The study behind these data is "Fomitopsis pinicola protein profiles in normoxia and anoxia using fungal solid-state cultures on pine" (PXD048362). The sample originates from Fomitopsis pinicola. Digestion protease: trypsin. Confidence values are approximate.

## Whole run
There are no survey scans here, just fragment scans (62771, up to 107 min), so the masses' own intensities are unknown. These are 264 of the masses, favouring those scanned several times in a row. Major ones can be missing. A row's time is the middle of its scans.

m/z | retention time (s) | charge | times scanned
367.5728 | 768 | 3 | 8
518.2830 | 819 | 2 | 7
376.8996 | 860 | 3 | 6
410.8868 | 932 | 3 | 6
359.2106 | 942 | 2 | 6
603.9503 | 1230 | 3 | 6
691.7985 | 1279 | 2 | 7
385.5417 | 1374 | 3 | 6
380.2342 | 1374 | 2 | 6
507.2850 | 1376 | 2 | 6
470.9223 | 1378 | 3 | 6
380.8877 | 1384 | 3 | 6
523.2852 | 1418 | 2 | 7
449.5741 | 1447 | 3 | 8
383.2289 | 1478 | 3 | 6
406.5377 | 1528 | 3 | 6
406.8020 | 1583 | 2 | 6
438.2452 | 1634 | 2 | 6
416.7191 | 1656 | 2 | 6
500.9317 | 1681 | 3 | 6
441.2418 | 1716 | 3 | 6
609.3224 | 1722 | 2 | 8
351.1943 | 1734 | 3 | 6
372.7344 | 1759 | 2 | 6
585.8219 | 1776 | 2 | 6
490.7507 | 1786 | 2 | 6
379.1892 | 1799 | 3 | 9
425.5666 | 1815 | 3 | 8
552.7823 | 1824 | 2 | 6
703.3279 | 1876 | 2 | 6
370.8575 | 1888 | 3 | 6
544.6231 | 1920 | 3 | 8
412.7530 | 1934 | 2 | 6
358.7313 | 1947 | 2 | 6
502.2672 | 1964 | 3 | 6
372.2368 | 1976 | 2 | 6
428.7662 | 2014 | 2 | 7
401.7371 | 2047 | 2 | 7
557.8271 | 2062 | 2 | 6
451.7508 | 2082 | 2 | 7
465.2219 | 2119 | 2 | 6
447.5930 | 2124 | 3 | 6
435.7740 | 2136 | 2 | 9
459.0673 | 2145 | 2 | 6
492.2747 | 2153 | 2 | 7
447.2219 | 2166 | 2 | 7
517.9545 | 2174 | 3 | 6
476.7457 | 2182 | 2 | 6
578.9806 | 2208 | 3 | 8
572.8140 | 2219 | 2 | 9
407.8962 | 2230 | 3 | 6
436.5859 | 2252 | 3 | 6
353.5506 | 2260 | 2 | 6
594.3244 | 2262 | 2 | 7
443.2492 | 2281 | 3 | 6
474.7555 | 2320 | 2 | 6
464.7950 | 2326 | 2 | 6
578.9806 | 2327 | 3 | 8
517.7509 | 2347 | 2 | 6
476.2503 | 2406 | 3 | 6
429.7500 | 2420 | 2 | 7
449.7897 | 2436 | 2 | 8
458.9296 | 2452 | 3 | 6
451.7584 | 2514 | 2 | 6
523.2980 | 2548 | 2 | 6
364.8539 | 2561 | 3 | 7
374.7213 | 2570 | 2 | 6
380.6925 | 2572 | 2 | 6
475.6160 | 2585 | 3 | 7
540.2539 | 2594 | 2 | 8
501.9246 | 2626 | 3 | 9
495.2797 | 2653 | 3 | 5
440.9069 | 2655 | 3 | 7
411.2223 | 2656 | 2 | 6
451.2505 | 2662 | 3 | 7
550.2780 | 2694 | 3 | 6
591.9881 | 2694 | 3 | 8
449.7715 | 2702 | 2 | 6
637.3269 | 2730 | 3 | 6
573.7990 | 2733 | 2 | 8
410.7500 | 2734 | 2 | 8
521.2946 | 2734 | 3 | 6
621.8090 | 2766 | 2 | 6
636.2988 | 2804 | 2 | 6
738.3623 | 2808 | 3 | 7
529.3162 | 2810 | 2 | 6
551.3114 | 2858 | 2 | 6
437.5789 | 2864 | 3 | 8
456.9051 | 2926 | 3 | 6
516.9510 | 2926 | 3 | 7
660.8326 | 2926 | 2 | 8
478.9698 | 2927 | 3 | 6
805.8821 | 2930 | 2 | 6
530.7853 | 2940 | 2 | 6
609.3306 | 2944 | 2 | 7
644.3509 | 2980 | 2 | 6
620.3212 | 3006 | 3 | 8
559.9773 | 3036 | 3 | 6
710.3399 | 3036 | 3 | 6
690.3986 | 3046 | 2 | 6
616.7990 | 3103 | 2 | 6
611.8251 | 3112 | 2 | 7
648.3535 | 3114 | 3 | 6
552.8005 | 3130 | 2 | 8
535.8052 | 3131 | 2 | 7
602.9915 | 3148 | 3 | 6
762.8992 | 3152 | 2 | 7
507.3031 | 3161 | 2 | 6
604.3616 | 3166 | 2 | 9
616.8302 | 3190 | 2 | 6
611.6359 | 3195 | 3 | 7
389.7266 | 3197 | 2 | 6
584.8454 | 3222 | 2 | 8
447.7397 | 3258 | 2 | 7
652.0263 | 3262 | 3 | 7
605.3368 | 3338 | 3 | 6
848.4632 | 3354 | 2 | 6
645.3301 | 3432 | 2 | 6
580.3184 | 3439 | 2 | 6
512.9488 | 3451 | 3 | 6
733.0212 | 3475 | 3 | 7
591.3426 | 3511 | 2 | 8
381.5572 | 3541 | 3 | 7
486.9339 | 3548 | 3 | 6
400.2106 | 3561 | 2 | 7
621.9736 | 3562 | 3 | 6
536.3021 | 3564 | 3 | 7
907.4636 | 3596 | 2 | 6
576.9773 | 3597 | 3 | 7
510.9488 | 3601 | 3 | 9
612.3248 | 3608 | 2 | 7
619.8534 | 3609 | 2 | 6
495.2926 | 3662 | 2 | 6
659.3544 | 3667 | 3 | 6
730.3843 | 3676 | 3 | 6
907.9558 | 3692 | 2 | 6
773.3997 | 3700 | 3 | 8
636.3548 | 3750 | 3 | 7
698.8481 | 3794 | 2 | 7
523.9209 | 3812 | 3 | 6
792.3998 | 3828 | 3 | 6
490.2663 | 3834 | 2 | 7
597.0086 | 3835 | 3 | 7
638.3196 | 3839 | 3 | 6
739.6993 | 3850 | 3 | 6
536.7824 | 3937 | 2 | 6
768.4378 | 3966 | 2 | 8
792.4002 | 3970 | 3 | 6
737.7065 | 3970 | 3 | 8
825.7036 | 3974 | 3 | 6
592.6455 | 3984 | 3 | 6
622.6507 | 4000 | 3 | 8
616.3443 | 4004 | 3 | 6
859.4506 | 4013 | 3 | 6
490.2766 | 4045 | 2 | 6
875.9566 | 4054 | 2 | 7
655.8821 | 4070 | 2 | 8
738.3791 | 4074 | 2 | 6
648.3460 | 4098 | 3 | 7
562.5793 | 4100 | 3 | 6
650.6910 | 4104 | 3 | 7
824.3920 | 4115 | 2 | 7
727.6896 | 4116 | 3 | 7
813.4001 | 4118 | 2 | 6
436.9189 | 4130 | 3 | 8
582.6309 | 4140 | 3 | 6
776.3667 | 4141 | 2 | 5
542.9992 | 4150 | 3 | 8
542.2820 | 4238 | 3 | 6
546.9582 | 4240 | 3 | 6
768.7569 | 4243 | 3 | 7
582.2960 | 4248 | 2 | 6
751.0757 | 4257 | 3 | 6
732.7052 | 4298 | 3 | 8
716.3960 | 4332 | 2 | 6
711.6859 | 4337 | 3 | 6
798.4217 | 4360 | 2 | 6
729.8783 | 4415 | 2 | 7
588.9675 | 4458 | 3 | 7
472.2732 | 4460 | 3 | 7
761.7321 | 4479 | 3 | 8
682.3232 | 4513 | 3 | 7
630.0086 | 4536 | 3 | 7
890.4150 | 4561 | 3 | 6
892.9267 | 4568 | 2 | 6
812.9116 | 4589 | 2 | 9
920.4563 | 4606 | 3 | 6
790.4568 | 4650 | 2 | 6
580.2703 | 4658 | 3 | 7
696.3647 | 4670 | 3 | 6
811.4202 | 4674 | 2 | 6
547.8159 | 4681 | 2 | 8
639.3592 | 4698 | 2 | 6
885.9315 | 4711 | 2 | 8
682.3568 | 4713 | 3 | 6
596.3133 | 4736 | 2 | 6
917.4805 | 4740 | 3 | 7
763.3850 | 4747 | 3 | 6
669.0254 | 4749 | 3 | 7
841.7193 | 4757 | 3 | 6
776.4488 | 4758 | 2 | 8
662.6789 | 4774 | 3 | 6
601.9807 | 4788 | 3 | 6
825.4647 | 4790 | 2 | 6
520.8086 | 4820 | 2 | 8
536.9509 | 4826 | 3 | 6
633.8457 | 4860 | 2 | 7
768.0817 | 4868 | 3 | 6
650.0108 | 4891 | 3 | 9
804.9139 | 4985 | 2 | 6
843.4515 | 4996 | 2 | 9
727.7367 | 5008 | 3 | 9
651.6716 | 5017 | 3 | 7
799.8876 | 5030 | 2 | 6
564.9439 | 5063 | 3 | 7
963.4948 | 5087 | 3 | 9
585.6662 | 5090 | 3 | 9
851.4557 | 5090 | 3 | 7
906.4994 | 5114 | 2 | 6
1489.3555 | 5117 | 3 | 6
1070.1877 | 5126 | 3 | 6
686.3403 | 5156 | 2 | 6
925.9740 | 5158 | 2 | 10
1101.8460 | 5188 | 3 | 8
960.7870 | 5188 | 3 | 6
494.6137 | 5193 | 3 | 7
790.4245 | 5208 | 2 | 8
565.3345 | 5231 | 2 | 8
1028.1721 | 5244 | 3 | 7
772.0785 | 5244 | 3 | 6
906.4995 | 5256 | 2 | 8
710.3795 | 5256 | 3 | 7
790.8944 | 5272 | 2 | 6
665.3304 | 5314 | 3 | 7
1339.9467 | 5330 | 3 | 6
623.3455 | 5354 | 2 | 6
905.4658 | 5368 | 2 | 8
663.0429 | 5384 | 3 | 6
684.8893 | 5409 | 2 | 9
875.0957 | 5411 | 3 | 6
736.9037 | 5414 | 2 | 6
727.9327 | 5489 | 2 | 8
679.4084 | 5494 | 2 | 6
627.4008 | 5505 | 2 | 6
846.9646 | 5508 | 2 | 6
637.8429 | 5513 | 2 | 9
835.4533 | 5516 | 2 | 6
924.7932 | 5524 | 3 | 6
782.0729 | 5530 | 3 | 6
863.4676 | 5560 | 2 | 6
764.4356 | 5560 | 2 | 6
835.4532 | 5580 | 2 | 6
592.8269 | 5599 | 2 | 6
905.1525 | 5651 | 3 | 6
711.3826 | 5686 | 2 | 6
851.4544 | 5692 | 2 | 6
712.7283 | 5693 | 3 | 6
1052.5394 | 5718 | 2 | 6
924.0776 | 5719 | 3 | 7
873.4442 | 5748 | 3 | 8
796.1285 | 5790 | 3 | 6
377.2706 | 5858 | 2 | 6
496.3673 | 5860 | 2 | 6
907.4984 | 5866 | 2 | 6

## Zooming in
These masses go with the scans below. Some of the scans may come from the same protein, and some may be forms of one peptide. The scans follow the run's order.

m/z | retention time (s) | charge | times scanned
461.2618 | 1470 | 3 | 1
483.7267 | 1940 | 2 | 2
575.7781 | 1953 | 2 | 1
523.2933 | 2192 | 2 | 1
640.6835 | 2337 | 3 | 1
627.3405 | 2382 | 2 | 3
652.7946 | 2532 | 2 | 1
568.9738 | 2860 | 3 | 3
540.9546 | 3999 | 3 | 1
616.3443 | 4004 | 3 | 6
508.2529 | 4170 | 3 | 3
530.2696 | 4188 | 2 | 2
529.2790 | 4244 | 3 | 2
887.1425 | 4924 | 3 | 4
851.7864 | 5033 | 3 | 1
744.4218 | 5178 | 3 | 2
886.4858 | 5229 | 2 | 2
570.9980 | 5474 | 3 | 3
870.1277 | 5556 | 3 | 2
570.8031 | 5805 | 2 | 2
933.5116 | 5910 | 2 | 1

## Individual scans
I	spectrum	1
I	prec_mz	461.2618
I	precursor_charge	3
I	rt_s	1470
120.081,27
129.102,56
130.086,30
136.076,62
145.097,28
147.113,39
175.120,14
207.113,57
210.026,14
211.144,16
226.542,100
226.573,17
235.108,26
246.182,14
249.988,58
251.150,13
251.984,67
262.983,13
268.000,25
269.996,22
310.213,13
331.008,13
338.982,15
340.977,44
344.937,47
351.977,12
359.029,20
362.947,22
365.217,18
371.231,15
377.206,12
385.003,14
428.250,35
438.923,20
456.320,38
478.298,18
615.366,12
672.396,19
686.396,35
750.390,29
Assigned peaks: 147.113: y1 +K | 246.182: y2 +V | 456.320: y4 +PL | 672.396: y6 +SE | 371.231: b3 +KEL | 428.250: b4 +G | 129.102: y1-H2O | 130.086: y1-NH3
Candidates:
* KELGPNASEPLVK | confident

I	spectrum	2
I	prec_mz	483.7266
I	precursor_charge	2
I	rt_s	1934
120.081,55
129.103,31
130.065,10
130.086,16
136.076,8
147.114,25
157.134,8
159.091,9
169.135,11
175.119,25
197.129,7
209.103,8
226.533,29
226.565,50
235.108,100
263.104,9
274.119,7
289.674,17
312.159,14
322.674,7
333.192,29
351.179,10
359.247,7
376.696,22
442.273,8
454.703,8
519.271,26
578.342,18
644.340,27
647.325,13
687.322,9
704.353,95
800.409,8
Assigned peaks: 175.119: y1 +R | 359.247: y3 +AI | 519.271: y4 +C[Carbamidomethyl] | 647.325: y5 +Q | 704.353: y6 +G | 263.104: b2 +DF | 687.322: y6-NH3 | 235.108: a2 | 120.081: imm(F)
Candidates:
* DFGQC[Carbamidomethyl]AIR | confident

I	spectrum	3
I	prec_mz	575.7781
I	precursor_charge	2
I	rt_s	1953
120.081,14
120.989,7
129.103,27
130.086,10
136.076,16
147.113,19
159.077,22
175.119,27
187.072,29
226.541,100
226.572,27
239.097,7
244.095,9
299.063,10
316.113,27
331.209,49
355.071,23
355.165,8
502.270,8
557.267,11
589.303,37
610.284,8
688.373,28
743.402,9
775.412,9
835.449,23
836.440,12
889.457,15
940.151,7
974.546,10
Assigned peaks: 175.119: y1 +R | 502.270: y4 +NVN | 589.303: y5 +S | 688.373: y6 +V | 835.449: y7 +F | 187.072: b2 +DA | 316.113: b3 +E | 159.077: a2 | 120.081: imm(F)
Candidates:
* DAEFVSNVNR | confident

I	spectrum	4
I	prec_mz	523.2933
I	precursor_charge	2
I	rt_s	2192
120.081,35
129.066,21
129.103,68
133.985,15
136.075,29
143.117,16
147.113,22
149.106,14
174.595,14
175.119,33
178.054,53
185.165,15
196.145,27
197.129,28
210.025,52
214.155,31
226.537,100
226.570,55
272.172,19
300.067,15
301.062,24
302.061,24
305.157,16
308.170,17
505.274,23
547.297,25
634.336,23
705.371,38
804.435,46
Assigned peaks: 175.119: y1 +R | 547.297: y4 +PQF | 634.336: y5 +S | 705.371: y6 +A | 804.435: y7 +V | 305.157: y2-NH3 | 214.155: a2 | 120.081: imm(F)
Candidates:
* QIVASPQFR | confident

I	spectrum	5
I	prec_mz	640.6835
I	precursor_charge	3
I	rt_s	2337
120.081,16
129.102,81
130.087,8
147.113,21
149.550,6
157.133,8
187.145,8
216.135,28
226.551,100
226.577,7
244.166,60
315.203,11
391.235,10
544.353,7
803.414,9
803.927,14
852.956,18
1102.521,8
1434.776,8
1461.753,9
Assigned peaks: 147.113: y1 +K | 244.166: y2 +P | 391.235: y3 +F | 803.414: y14^2 | 852.956: y15^2 +V | 216.135: b2 +SK | 315.203: b3 +V | 129.102: y1-H2O | 130.087: y1-NH3 | 120.081: imm(F)
Candidates:
* SKVFEGNRPSNSIIFPK | probable

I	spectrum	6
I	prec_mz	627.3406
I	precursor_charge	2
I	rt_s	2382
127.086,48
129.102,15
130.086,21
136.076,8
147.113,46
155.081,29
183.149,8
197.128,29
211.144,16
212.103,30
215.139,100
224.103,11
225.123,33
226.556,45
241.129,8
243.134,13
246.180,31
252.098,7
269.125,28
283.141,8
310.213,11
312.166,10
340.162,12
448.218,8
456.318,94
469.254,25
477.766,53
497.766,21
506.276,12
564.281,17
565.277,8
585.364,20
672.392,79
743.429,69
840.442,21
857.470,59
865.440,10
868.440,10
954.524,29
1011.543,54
Compared with scan 1, this peptide measures about 128.10 Da lighter. The peaks in common include that scan's y1, y2, y4 and y6. Moved by the same mass: scan 1's b3 to 243.134 (b2 here).
Assigned peaks: 147.113: y1 +K | 246.180: y2 +V | 456.318: y4 +PL | 585.364: y5 +E | 672.392: y6 +S | 743.429: y7 +A | 857.470: y8 +N | 954.524: y9 +P | 477.766: y9^2 | 1011.543: y10 +G | 506.276: y10^2 | 243.134: b2 +EL | 129.102: y1-H2O | 130.086: y1-NH3 | 840.442: y8-NH3 | 469.254: y9-NH3^2 | 497.766: y10-NH3^2 | 225.123: b2-H2O | 564.281: b6-H2O | 215.139: a2 | 127.086: internal GP-CO | 155.081: internal GP | 183.149: internal PL-CO | 211.144: internal PL | 212.103: internal PN | 269.125: internal GPN | 283.141: internal PNA | 310.213: internal PLV | 340.162: internal GPNA
Candidates:
* ELGPNASEPLVK | confident

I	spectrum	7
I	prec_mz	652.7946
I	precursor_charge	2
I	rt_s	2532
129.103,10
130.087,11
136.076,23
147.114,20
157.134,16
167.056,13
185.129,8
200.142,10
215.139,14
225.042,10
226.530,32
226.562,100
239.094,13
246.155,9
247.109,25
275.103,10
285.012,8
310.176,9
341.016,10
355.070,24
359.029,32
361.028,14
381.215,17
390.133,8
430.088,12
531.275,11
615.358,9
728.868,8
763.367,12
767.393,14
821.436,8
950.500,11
Assigned peaks: 147.114: y1 +K | 310.176: y2 +Y | 381.215: y3 +A | 767.393: y7 | 129.103: y1-H2O | 130.087: y1-NH3 | 275.103: b2-NH3 | 390.133: b3-NH3 | 136.076: imm(Y)
Candidates:
* QYDMDATVAYK | probable

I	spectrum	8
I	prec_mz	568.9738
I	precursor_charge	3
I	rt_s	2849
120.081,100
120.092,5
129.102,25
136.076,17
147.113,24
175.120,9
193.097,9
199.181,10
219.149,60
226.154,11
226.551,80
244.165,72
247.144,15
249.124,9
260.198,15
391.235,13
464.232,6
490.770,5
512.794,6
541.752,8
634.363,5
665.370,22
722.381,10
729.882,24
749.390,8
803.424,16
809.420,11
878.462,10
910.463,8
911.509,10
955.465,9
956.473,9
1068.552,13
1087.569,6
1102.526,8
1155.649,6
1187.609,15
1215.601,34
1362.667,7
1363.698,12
Against scan 5, the neutral mass is about 215.13 Da lighter. Shared peaks include scan 5's y1, y2, y3 and y14^2.
Assigned peaks: 147.113: y1 +K | 244.165: y2 +P | 391.235: y3 +F | 665.370: y12^2 | 803.424: y14^2 +FE | 247.144: b2 +VF | 129.102: y1-H2O | 226.154: y2-H2O | 219.149: a2 | 120.081: imm(F)
Candidates:
* VFEGNRPSNSIIFPK | probable

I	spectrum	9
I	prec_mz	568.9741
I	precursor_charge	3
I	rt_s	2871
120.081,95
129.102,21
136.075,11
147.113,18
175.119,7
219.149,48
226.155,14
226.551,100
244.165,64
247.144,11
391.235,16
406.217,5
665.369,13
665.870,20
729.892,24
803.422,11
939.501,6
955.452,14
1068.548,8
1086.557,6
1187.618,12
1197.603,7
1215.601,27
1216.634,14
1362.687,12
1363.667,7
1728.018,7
The same precursor as scan 8 and at about the same time. The peaks in common include that scan's b2, y1, y2, y3, y12^2 and y14^2.
Assigned peaks: 147.113: y1 +K | 244.165: y2 +P | 391.235: y3 +F | 665.369: y12^2 | 729.892: y13^2 +E | 803.422: y14^2 +F | 247.144: b2 +VF | 129.102: y1-H2O | 226.155: y2-H2O | 219.149: a2 | 120.081: imm(F) | 665.870: y12^2 iso1
Candidates:
* VFEGNRPSNSIIFPK | probable

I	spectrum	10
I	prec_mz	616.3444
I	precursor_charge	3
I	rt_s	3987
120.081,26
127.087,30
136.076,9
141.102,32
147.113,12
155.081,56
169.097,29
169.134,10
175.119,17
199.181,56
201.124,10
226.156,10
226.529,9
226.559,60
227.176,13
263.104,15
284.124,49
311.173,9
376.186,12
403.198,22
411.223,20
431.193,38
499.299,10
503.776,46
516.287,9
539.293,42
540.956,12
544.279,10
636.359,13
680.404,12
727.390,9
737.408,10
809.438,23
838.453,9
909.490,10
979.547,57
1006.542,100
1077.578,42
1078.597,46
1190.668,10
Assigned peaks: 175.119: y1 +R | 499.299: y4 +NPI | 636.359: y5 +H | 737.408: y6 +T | 838.453: y7 +T | 909.490: y8 +A | 1006.542: y9 +P | 503.776: y9^2 | 1077.578: y10 +A | 539.293: y10^2 | 1190.668: y11 +I | 540.956: y15^3 | 227.176: b2 +LI | 199.181: a2 | 141.102: internal PA-CO | 169.097: internal PA | 263.104: internal DF | 284.124: internal PAD | 376.186: internal DFI | 431.193: internal PADF | 544.279: internal PADFI | 120.081: imm(F)
Candidates:
* LIPADFIAPATTHNPIR | possible
* IIPADFIAPATTHNPIR | possible
Likely also present: GPVGLEGLVTYK, charge 2, m/z 616.85; its peaks: 147.113: y1 | 155.081: b2 | 311.173: b4 | 411.223: y3 | 809.438: y7 | 979.547: y9

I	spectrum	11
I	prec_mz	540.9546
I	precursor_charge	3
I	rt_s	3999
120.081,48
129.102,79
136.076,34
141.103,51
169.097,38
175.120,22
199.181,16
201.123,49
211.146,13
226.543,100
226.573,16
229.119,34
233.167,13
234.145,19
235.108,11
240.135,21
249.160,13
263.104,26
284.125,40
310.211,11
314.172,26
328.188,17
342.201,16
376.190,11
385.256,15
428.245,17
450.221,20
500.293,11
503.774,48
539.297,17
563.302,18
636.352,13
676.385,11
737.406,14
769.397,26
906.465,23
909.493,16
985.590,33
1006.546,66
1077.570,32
Assigned peaks: 175.120: y1 +R | 385.256: y3 +PI | 636.352: y5 +HN | 737.406: y6 +T | 909.493: y8 +AT | 1006.546: y9 +P | 503.774: y9^2 | 1077.570: y10 +A | 539.297: y10^2 | 169.097: b2 +PA | 284.125: b3 +D | 141.103: a2 | 240.135: internal APA | 376.190: internal DFI | 120.081: imm(F)
Candidates:
* PADFIAPATTHNPIR | confident

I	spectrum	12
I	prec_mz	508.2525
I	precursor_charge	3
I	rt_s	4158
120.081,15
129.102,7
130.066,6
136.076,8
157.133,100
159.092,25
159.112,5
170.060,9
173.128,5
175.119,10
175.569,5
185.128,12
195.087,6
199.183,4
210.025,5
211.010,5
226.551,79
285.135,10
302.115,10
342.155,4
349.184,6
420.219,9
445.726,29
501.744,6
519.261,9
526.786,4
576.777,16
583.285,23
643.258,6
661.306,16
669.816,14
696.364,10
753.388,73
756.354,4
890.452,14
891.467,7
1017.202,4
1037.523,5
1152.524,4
Assigned peaks: 175.119: y1 +R | 349.184: y3 +SS | 420.219: y4 +A | 583.285: y5 +Y | 696.364: y6 +I | 753.388: y7 +G | 890.452: y8 +H | 445.726: y8^2 | 1037.523: y9 +F | 519.261: y9^2 | 576.777: y10^2 +D | 669.816: y11^2 +W | 185.128: b2 +AI | 661.306: y11-NH3^2 | 157.133: a2 | 195.087: internal HG | 285.135: internal FH | 302.115: internal WD | 342.155: internal FHG | 120.081: imm(F) | 136.076: imm(Y) | 159.092: imm(W)
Candidates:
* AIWDFHGIYASSR | confident

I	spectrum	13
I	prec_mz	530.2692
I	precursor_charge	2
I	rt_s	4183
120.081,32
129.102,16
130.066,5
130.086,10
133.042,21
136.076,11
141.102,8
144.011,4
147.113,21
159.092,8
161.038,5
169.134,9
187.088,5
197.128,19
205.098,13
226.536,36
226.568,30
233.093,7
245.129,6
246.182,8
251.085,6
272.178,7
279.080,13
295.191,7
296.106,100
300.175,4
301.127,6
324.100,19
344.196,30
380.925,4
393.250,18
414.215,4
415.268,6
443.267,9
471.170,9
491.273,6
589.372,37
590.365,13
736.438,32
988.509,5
Assigned peaks: 147.113: y1 +K | 246.182: y2 +V | 393.250: y3 +F | 589.372: y5 +PV | 295.191: y5^2 | 736.438: y6 +F | 324.100: b2 +C[Carbamidomethyl]Y | 471.170: b3 +F | 129.102: y1-H2O | 130.086: y1-NH3 | 133.042: a1 | 296.106: a2 | 169.134: internal PV-CO | 197.128: internal PV | 245.129: internal FP | 344.196: internal FPV | 443.267: internal PVFV | 120.081: imm(F) | 136.076: imm(Y)
Candidates:
* C[Carbamidomethyl]YFPVFVK | confident

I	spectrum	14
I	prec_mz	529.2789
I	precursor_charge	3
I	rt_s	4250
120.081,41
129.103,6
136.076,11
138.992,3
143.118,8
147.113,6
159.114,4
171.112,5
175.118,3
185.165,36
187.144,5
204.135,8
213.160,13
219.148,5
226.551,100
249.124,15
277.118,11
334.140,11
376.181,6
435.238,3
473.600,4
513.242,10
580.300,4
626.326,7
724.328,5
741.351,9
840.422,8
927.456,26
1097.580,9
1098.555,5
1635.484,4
Assigned peaks: 147.113: y1 +K | 204.135: y2 +G | 376.181: y4 +GD | 513.242: y5 +H | 626.326: y6 +L | 741.351: y7 +D | 840.422: y8 +V | 927.456: y9 +S | 213.160: b2 +LV | 129.103: y1-H2O | 724.328: y7-NH3 | 185.165: a2 | 143.118: internal GI-CO | 171.112: internal GI | 249.124: internal FE-CO | 277.118: internal FE | 334.140: internal FEG | 120.081: imm(F)
Candidates:
* LVFEGISVDLHGDGK | confident

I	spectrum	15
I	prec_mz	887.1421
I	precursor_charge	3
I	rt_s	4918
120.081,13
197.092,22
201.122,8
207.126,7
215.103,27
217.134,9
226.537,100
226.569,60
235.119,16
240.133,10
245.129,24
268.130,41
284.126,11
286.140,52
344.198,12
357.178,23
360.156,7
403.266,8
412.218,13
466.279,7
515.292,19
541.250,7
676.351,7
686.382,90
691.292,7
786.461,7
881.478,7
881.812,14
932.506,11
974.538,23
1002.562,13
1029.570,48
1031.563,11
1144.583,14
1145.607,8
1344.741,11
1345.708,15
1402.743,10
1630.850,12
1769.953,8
Assigned peaks: 403.266: y3 +KQK | 686.382: y6 +PAD | 932.506: y8 +FV | 1029.570: y9 +P | 515.292: y9^2 | 1144.583: y10 +D | 1344.741: y12 +SI | 215.103: b2 +[Acetyl]-AT | 286.140: b3 +A | 357.178: b4 +A | 1402.743: b14 | 1630.850: b16 +ID | 197.092: b2-H2O | 268.130: b3-H2O | 881.478: prec-NH3^3 | 201.122: internal IS | 207.126: internal PH-CO | 217.134: internal PF-CO | 235.119: internal PH | 245.129: internal PF | 284.126: internal PAD | 344.198: internal PFV | 360.156: internal DPF | 412.218: internal PADK | 120.081: imm(F) | 881.812: prec-NH3^3 iso1
Candidates:
* [Acetyl]-ATAANSVPHPTLISIDPFVPADKQK | probable

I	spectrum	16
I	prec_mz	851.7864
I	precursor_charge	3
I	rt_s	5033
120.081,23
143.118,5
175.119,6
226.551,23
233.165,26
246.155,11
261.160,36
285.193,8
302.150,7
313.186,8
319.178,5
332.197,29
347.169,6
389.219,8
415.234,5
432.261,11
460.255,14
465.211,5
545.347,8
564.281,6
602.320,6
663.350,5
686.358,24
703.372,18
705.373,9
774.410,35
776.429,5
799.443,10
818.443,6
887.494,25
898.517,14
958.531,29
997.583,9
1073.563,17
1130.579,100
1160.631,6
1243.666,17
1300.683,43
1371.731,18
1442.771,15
Assigned peaks: 175.119: y1 +R | 246.155: y2 +A | 705.373: y6 | 818.443: y7 +L | 120.081: imm(F)
Candidates:
* FAGVSHPGLIGTAPSTELLATWTAR | possible
Likely also present: FLAAGIGDALATNLEAR, charge 2, m/z 851.96; its peaks: 261.160: b2 | 332.197: b3 | 460.255: b5 | 703.372: y6 | 774.410: y7 | 887.494: y8 | 958.531: y9 | 1073.563: y10 | 1130.579: y11 | 1243.666: y12 | 1300.683: y13 | 1371.731: y14

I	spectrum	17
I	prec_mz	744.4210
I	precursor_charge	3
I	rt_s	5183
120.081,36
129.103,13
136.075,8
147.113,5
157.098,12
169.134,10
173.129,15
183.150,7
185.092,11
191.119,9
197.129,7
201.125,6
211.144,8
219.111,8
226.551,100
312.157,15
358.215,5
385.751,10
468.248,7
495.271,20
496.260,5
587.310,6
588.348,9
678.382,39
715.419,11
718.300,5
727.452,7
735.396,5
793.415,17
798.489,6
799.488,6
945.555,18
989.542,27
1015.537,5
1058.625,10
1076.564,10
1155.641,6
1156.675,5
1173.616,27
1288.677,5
Assigned peaks: 147.113: y1 +K | 468.248: y4 +YSA | 678.382: y6 +PL | 793.415: y7 +D | 989.542: y9 +PV | 495.271: y9^2 | 1076.564: y10 +S | 1173.616: y11 +P | 587.310: y11^2 | 219.111: b2 +FA | 588.348: b5 +LKQ | 798.489: b7 +PI | 945.555: b8 +F | 1058.625: b9 +L | 129.103: y1-H2O | 201.125: y2-NH3 | 191.119: a2 | 157.098: internal PS-CO | 169.134: internal PV-CO | 183.150: internal PI-CO | 185.092: internal PS | 197.129: internal PV | 211.144: internal PI | 312.157: internal PVD | 358.215: internal PIF | 120.081: imm(F) | 136.075: imm(Y) | 799.488: b7 iso1
Candidates:
* FALKQPIFLPSPVDPLYSAK | confident

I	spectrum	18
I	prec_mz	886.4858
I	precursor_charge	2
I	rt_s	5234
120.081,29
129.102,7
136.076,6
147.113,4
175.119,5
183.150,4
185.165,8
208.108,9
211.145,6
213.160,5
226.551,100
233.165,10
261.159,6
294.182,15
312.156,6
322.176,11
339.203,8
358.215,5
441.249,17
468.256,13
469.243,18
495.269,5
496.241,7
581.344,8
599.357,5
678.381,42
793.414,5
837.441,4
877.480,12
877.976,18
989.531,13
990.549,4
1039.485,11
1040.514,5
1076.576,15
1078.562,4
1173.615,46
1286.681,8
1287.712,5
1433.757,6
Compared with scan 17, the neutral mass is about 459.28 Da lighter. Recurring here: scan 17's y1, y6, y7, y9, y9^2, y10 and y11. Moved by the same mass: scan 17's b7 to 339.203 (b3 here).
Assigned peaks: 147.113: y1 +K | 678.381: y6 | 793.414: y7 +D | 989.531: y9 +PV | 495.269: y9^2 | 1076.576: y10 +S | 1173.615: y11 +P | 1286.681: y12 +L | 1433.757: y13 +F | 339.203: b3 +QPI | 599.357: b5 +FL | 129.102: y1-H2O | 208.108: b2-H2O | 322.176: b3-NH3 | 468.256: b4-H2O | 469.243: b4-NH3 | 581.344: b5-H2O | 1287.712: b12-NH3 | 877.480: prec-H2O^2 | 877.976: prec-NH3^2 | 183.150: internal PI-CO | 211.145: internal PI | 233.165: internal IF-CO | 261.159: internal IF | 312.156: internal PVD | 358.215: internal PIF | 496.241: internal PSPVD | 120.081: imm(F) | 136.076: imm(Y)
Candidates:
* QPIFLPSPVDPLYSAK | confident

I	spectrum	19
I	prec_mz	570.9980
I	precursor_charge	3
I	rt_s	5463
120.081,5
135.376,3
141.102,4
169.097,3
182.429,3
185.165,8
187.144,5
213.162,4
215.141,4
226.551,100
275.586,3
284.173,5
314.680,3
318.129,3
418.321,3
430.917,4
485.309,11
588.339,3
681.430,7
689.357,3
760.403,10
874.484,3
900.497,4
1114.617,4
Assigned peaks: 284.173: y2 +HK | 689.357: y5 +LYE | 760.403: y6 +A | 1114.617: y10 | 215.141: b2 +LT | 187.144: a2
Candidates:
* LTPATLGALIALYEHK | probable

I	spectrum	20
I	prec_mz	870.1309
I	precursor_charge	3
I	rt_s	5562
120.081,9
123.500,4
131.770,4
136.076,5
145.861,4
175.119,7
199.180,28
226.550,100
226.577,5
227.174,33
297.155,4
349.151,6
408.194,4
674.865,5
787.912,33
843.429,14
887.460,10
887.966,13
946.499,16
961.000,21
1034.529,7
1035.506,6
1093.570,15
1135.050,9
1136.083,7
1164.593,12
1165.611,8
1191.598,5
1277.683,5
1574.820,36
Assigned peaks: 175.119: y1 +R | 946.499: y8 | 1093.570: y9 +F | 1164.593: y10 +A | 1277.683: y11 +L | 674.865: y12^2 +A | 1574.820: y14 +PE | 787.912: y14^2 | 887.460: y16^2 +AQ | 961.000: y17^2 +F | 1034.529: y18^2 +F | 1135.050: y20^2 +SN | 1191.598: y21^2 +L | 227.174: b2 +IL | 843.429: y15-NH3^2 | 199.180: a2 | 297.155: internal AQP | 349.151: internal SNF | 120.081: imm(F) | 887.966: y16^2 iso1
Candidates:
* ILLSNFFAQPEALAFGKTEEQVR | confident

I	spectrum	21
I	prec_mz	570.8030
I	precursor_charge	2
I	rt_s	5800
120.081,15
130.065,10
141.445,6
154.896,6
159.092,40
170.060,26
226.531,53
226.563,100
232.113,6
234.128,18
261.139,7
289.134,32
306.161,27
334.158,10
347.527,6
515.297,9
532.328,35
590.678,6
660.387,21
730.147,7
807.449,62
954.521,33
Assigned peaks: 532.328: y4 | 660.387: y5 +Q | 807.449: y6 +F | 954.521: y7 +F | 334.158: b2 +WF | 515.297: y4-NH3 | 306.161: a2 | 120.081: imm(F) | 159.092: imm(W)
Candidates:
* WFFQPLRF | confident

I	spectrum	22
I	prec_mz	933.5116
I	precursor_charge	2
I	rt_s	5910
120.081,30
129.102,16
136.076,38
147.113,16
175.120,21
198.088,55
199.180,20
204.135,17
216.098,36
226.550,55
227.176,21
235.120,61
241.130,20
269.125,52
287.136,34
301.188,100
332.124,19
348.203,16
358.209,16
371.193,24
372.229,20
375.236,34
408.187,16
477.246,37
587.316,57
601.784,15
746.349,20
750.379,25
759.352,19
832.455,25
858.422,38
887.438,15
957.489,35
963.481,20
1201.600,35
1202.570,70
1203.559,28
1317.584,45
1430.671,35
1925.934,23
Relative to scan 20, this peptide measures about 742.36 Da lighter. Shared peaks include that scan's b2. Shifted by that mass: scan 20's y8 to 204.135 (y2 here), y14 to 832.455 (y8 here).
Assigned peaks: 147.113: y1 +K | 204.135: y2 +G | 832.455: y8 | 227.176: b2 +IL | 129.102: y1-H2O | 199.180: a2 | 120.081: imm(F)
Candidates:
* ILLSNFFAQPEALAFGK | probable

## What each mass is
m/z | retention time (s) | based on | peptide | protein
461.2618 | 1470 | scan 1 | KELGPNASEPLVK | Glucose-6-phosphate isomerase (S8F3E9)
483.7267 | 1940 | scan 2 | DFGQC[Carbamidomethyl]AIR | Formamidase (S8EV26)
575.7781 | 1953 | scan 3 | DAEFVSNVNR | Uncharacterized protein (S8EQQ7)
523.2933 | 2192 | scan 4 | QIVASPQFR | Uncharacterized protein (S8EQQ7)
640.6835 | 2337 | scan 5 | SKVFEGNRPSNSIIFPK | Glucose-6-phosphate isomerase (S8F3E9)
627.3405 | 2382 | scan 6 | ELGPNASEPLVK | Glucose-6-phosphate isomerase (S8F3E9)
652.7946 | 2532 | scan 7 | QYDMDATVAYK | Formamidase (S8EV26)
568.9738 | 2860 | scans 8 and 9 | VFEGNRPSNSIIFPK | Glucose-6-phosphate isomerase (S8F3E9)
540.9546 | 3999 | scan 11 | PADFIAPATTHNPIR | Glucose-6-phosphate isomerase (S8F3E9)
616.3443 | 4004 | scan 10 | LIPADFIAPATTHNPIR (I or L uncertain) | Glucose-6-phosphate isomerase (S8F3E9)
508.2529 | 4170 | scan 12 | AIWDFHGIYASSR | Formamidase (S8EV26)
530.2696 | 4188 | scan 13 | C[Carbamidomethyl]YFPVFVK | Formamidase (S8EV26)
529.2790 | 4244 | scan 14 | LVFEGISVDLHGDGK | Formamidase (S8EV26)
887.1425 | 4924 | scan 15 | [Acetyl]-ATAANSVPHPTLISIDPFVPADKQK | Formamidase (S8EV26)
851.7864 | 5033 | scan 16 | FAGVSHPGLIGTAPSTELLATWTAR (uncertain) | Formamidase (S8EV26), if the peptide is right
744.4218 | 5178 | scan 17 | FALKQPIFLPSPVDPLYSAK | Formamidase (S8EV26)
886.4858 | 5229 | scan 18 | QPIFLPSPVDPLYSAK | Formamidase (S8EV26)
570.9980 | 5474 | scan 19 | LTPATLGALIALYEHK | Glucose-6-phosphate isomerase (S8F3E9)
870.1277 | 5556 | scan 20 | ILLSNFFAQPEALAFGKTEEQVR | Glucose-6-phosphate isomerase (S8F3E9)
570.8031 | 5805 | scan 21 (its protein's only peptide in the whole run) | WFFQPLRF | 60S ribosomal protein L27 (A0A165LBX4) (rests on one peptide)
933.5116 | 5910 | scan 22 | ILLSNFFAQPEALAFGK | Glucose-6-phosphate isomerase (S8F3E9)

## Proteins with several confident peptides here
- Scans 1, 5, 6, 8, 9, 10, 11, 19, 20 and 22: 9 peptides of Glucose-6-phosphate isomerase (FOMPIDRAFT_1033695, S8F3E9, Fomitopsis schrenkii). These scans cover residues 403-419 and 426-494 of its 552 residues.
- Scans 2, 7, 12, 13, 14, 15, 17 and 18: 8 peptides of Formamidase (FOMPIDRAFT_1063503, S8EV26, Fomitopsis schrenkii). These scans cover residues 2-26, 136-148, 245-252, 296-341 and 409-416 of its 421 residues. Scan 16 may belong here too.
- Scans 3 and 4: 2 peptides of Uncharacterized protein (FOMPIDRAFT_1021555, S8EQQ7, Fomitopsis schrenkii). These scans cover residues 101-110 and 230-238 of its 294 residues.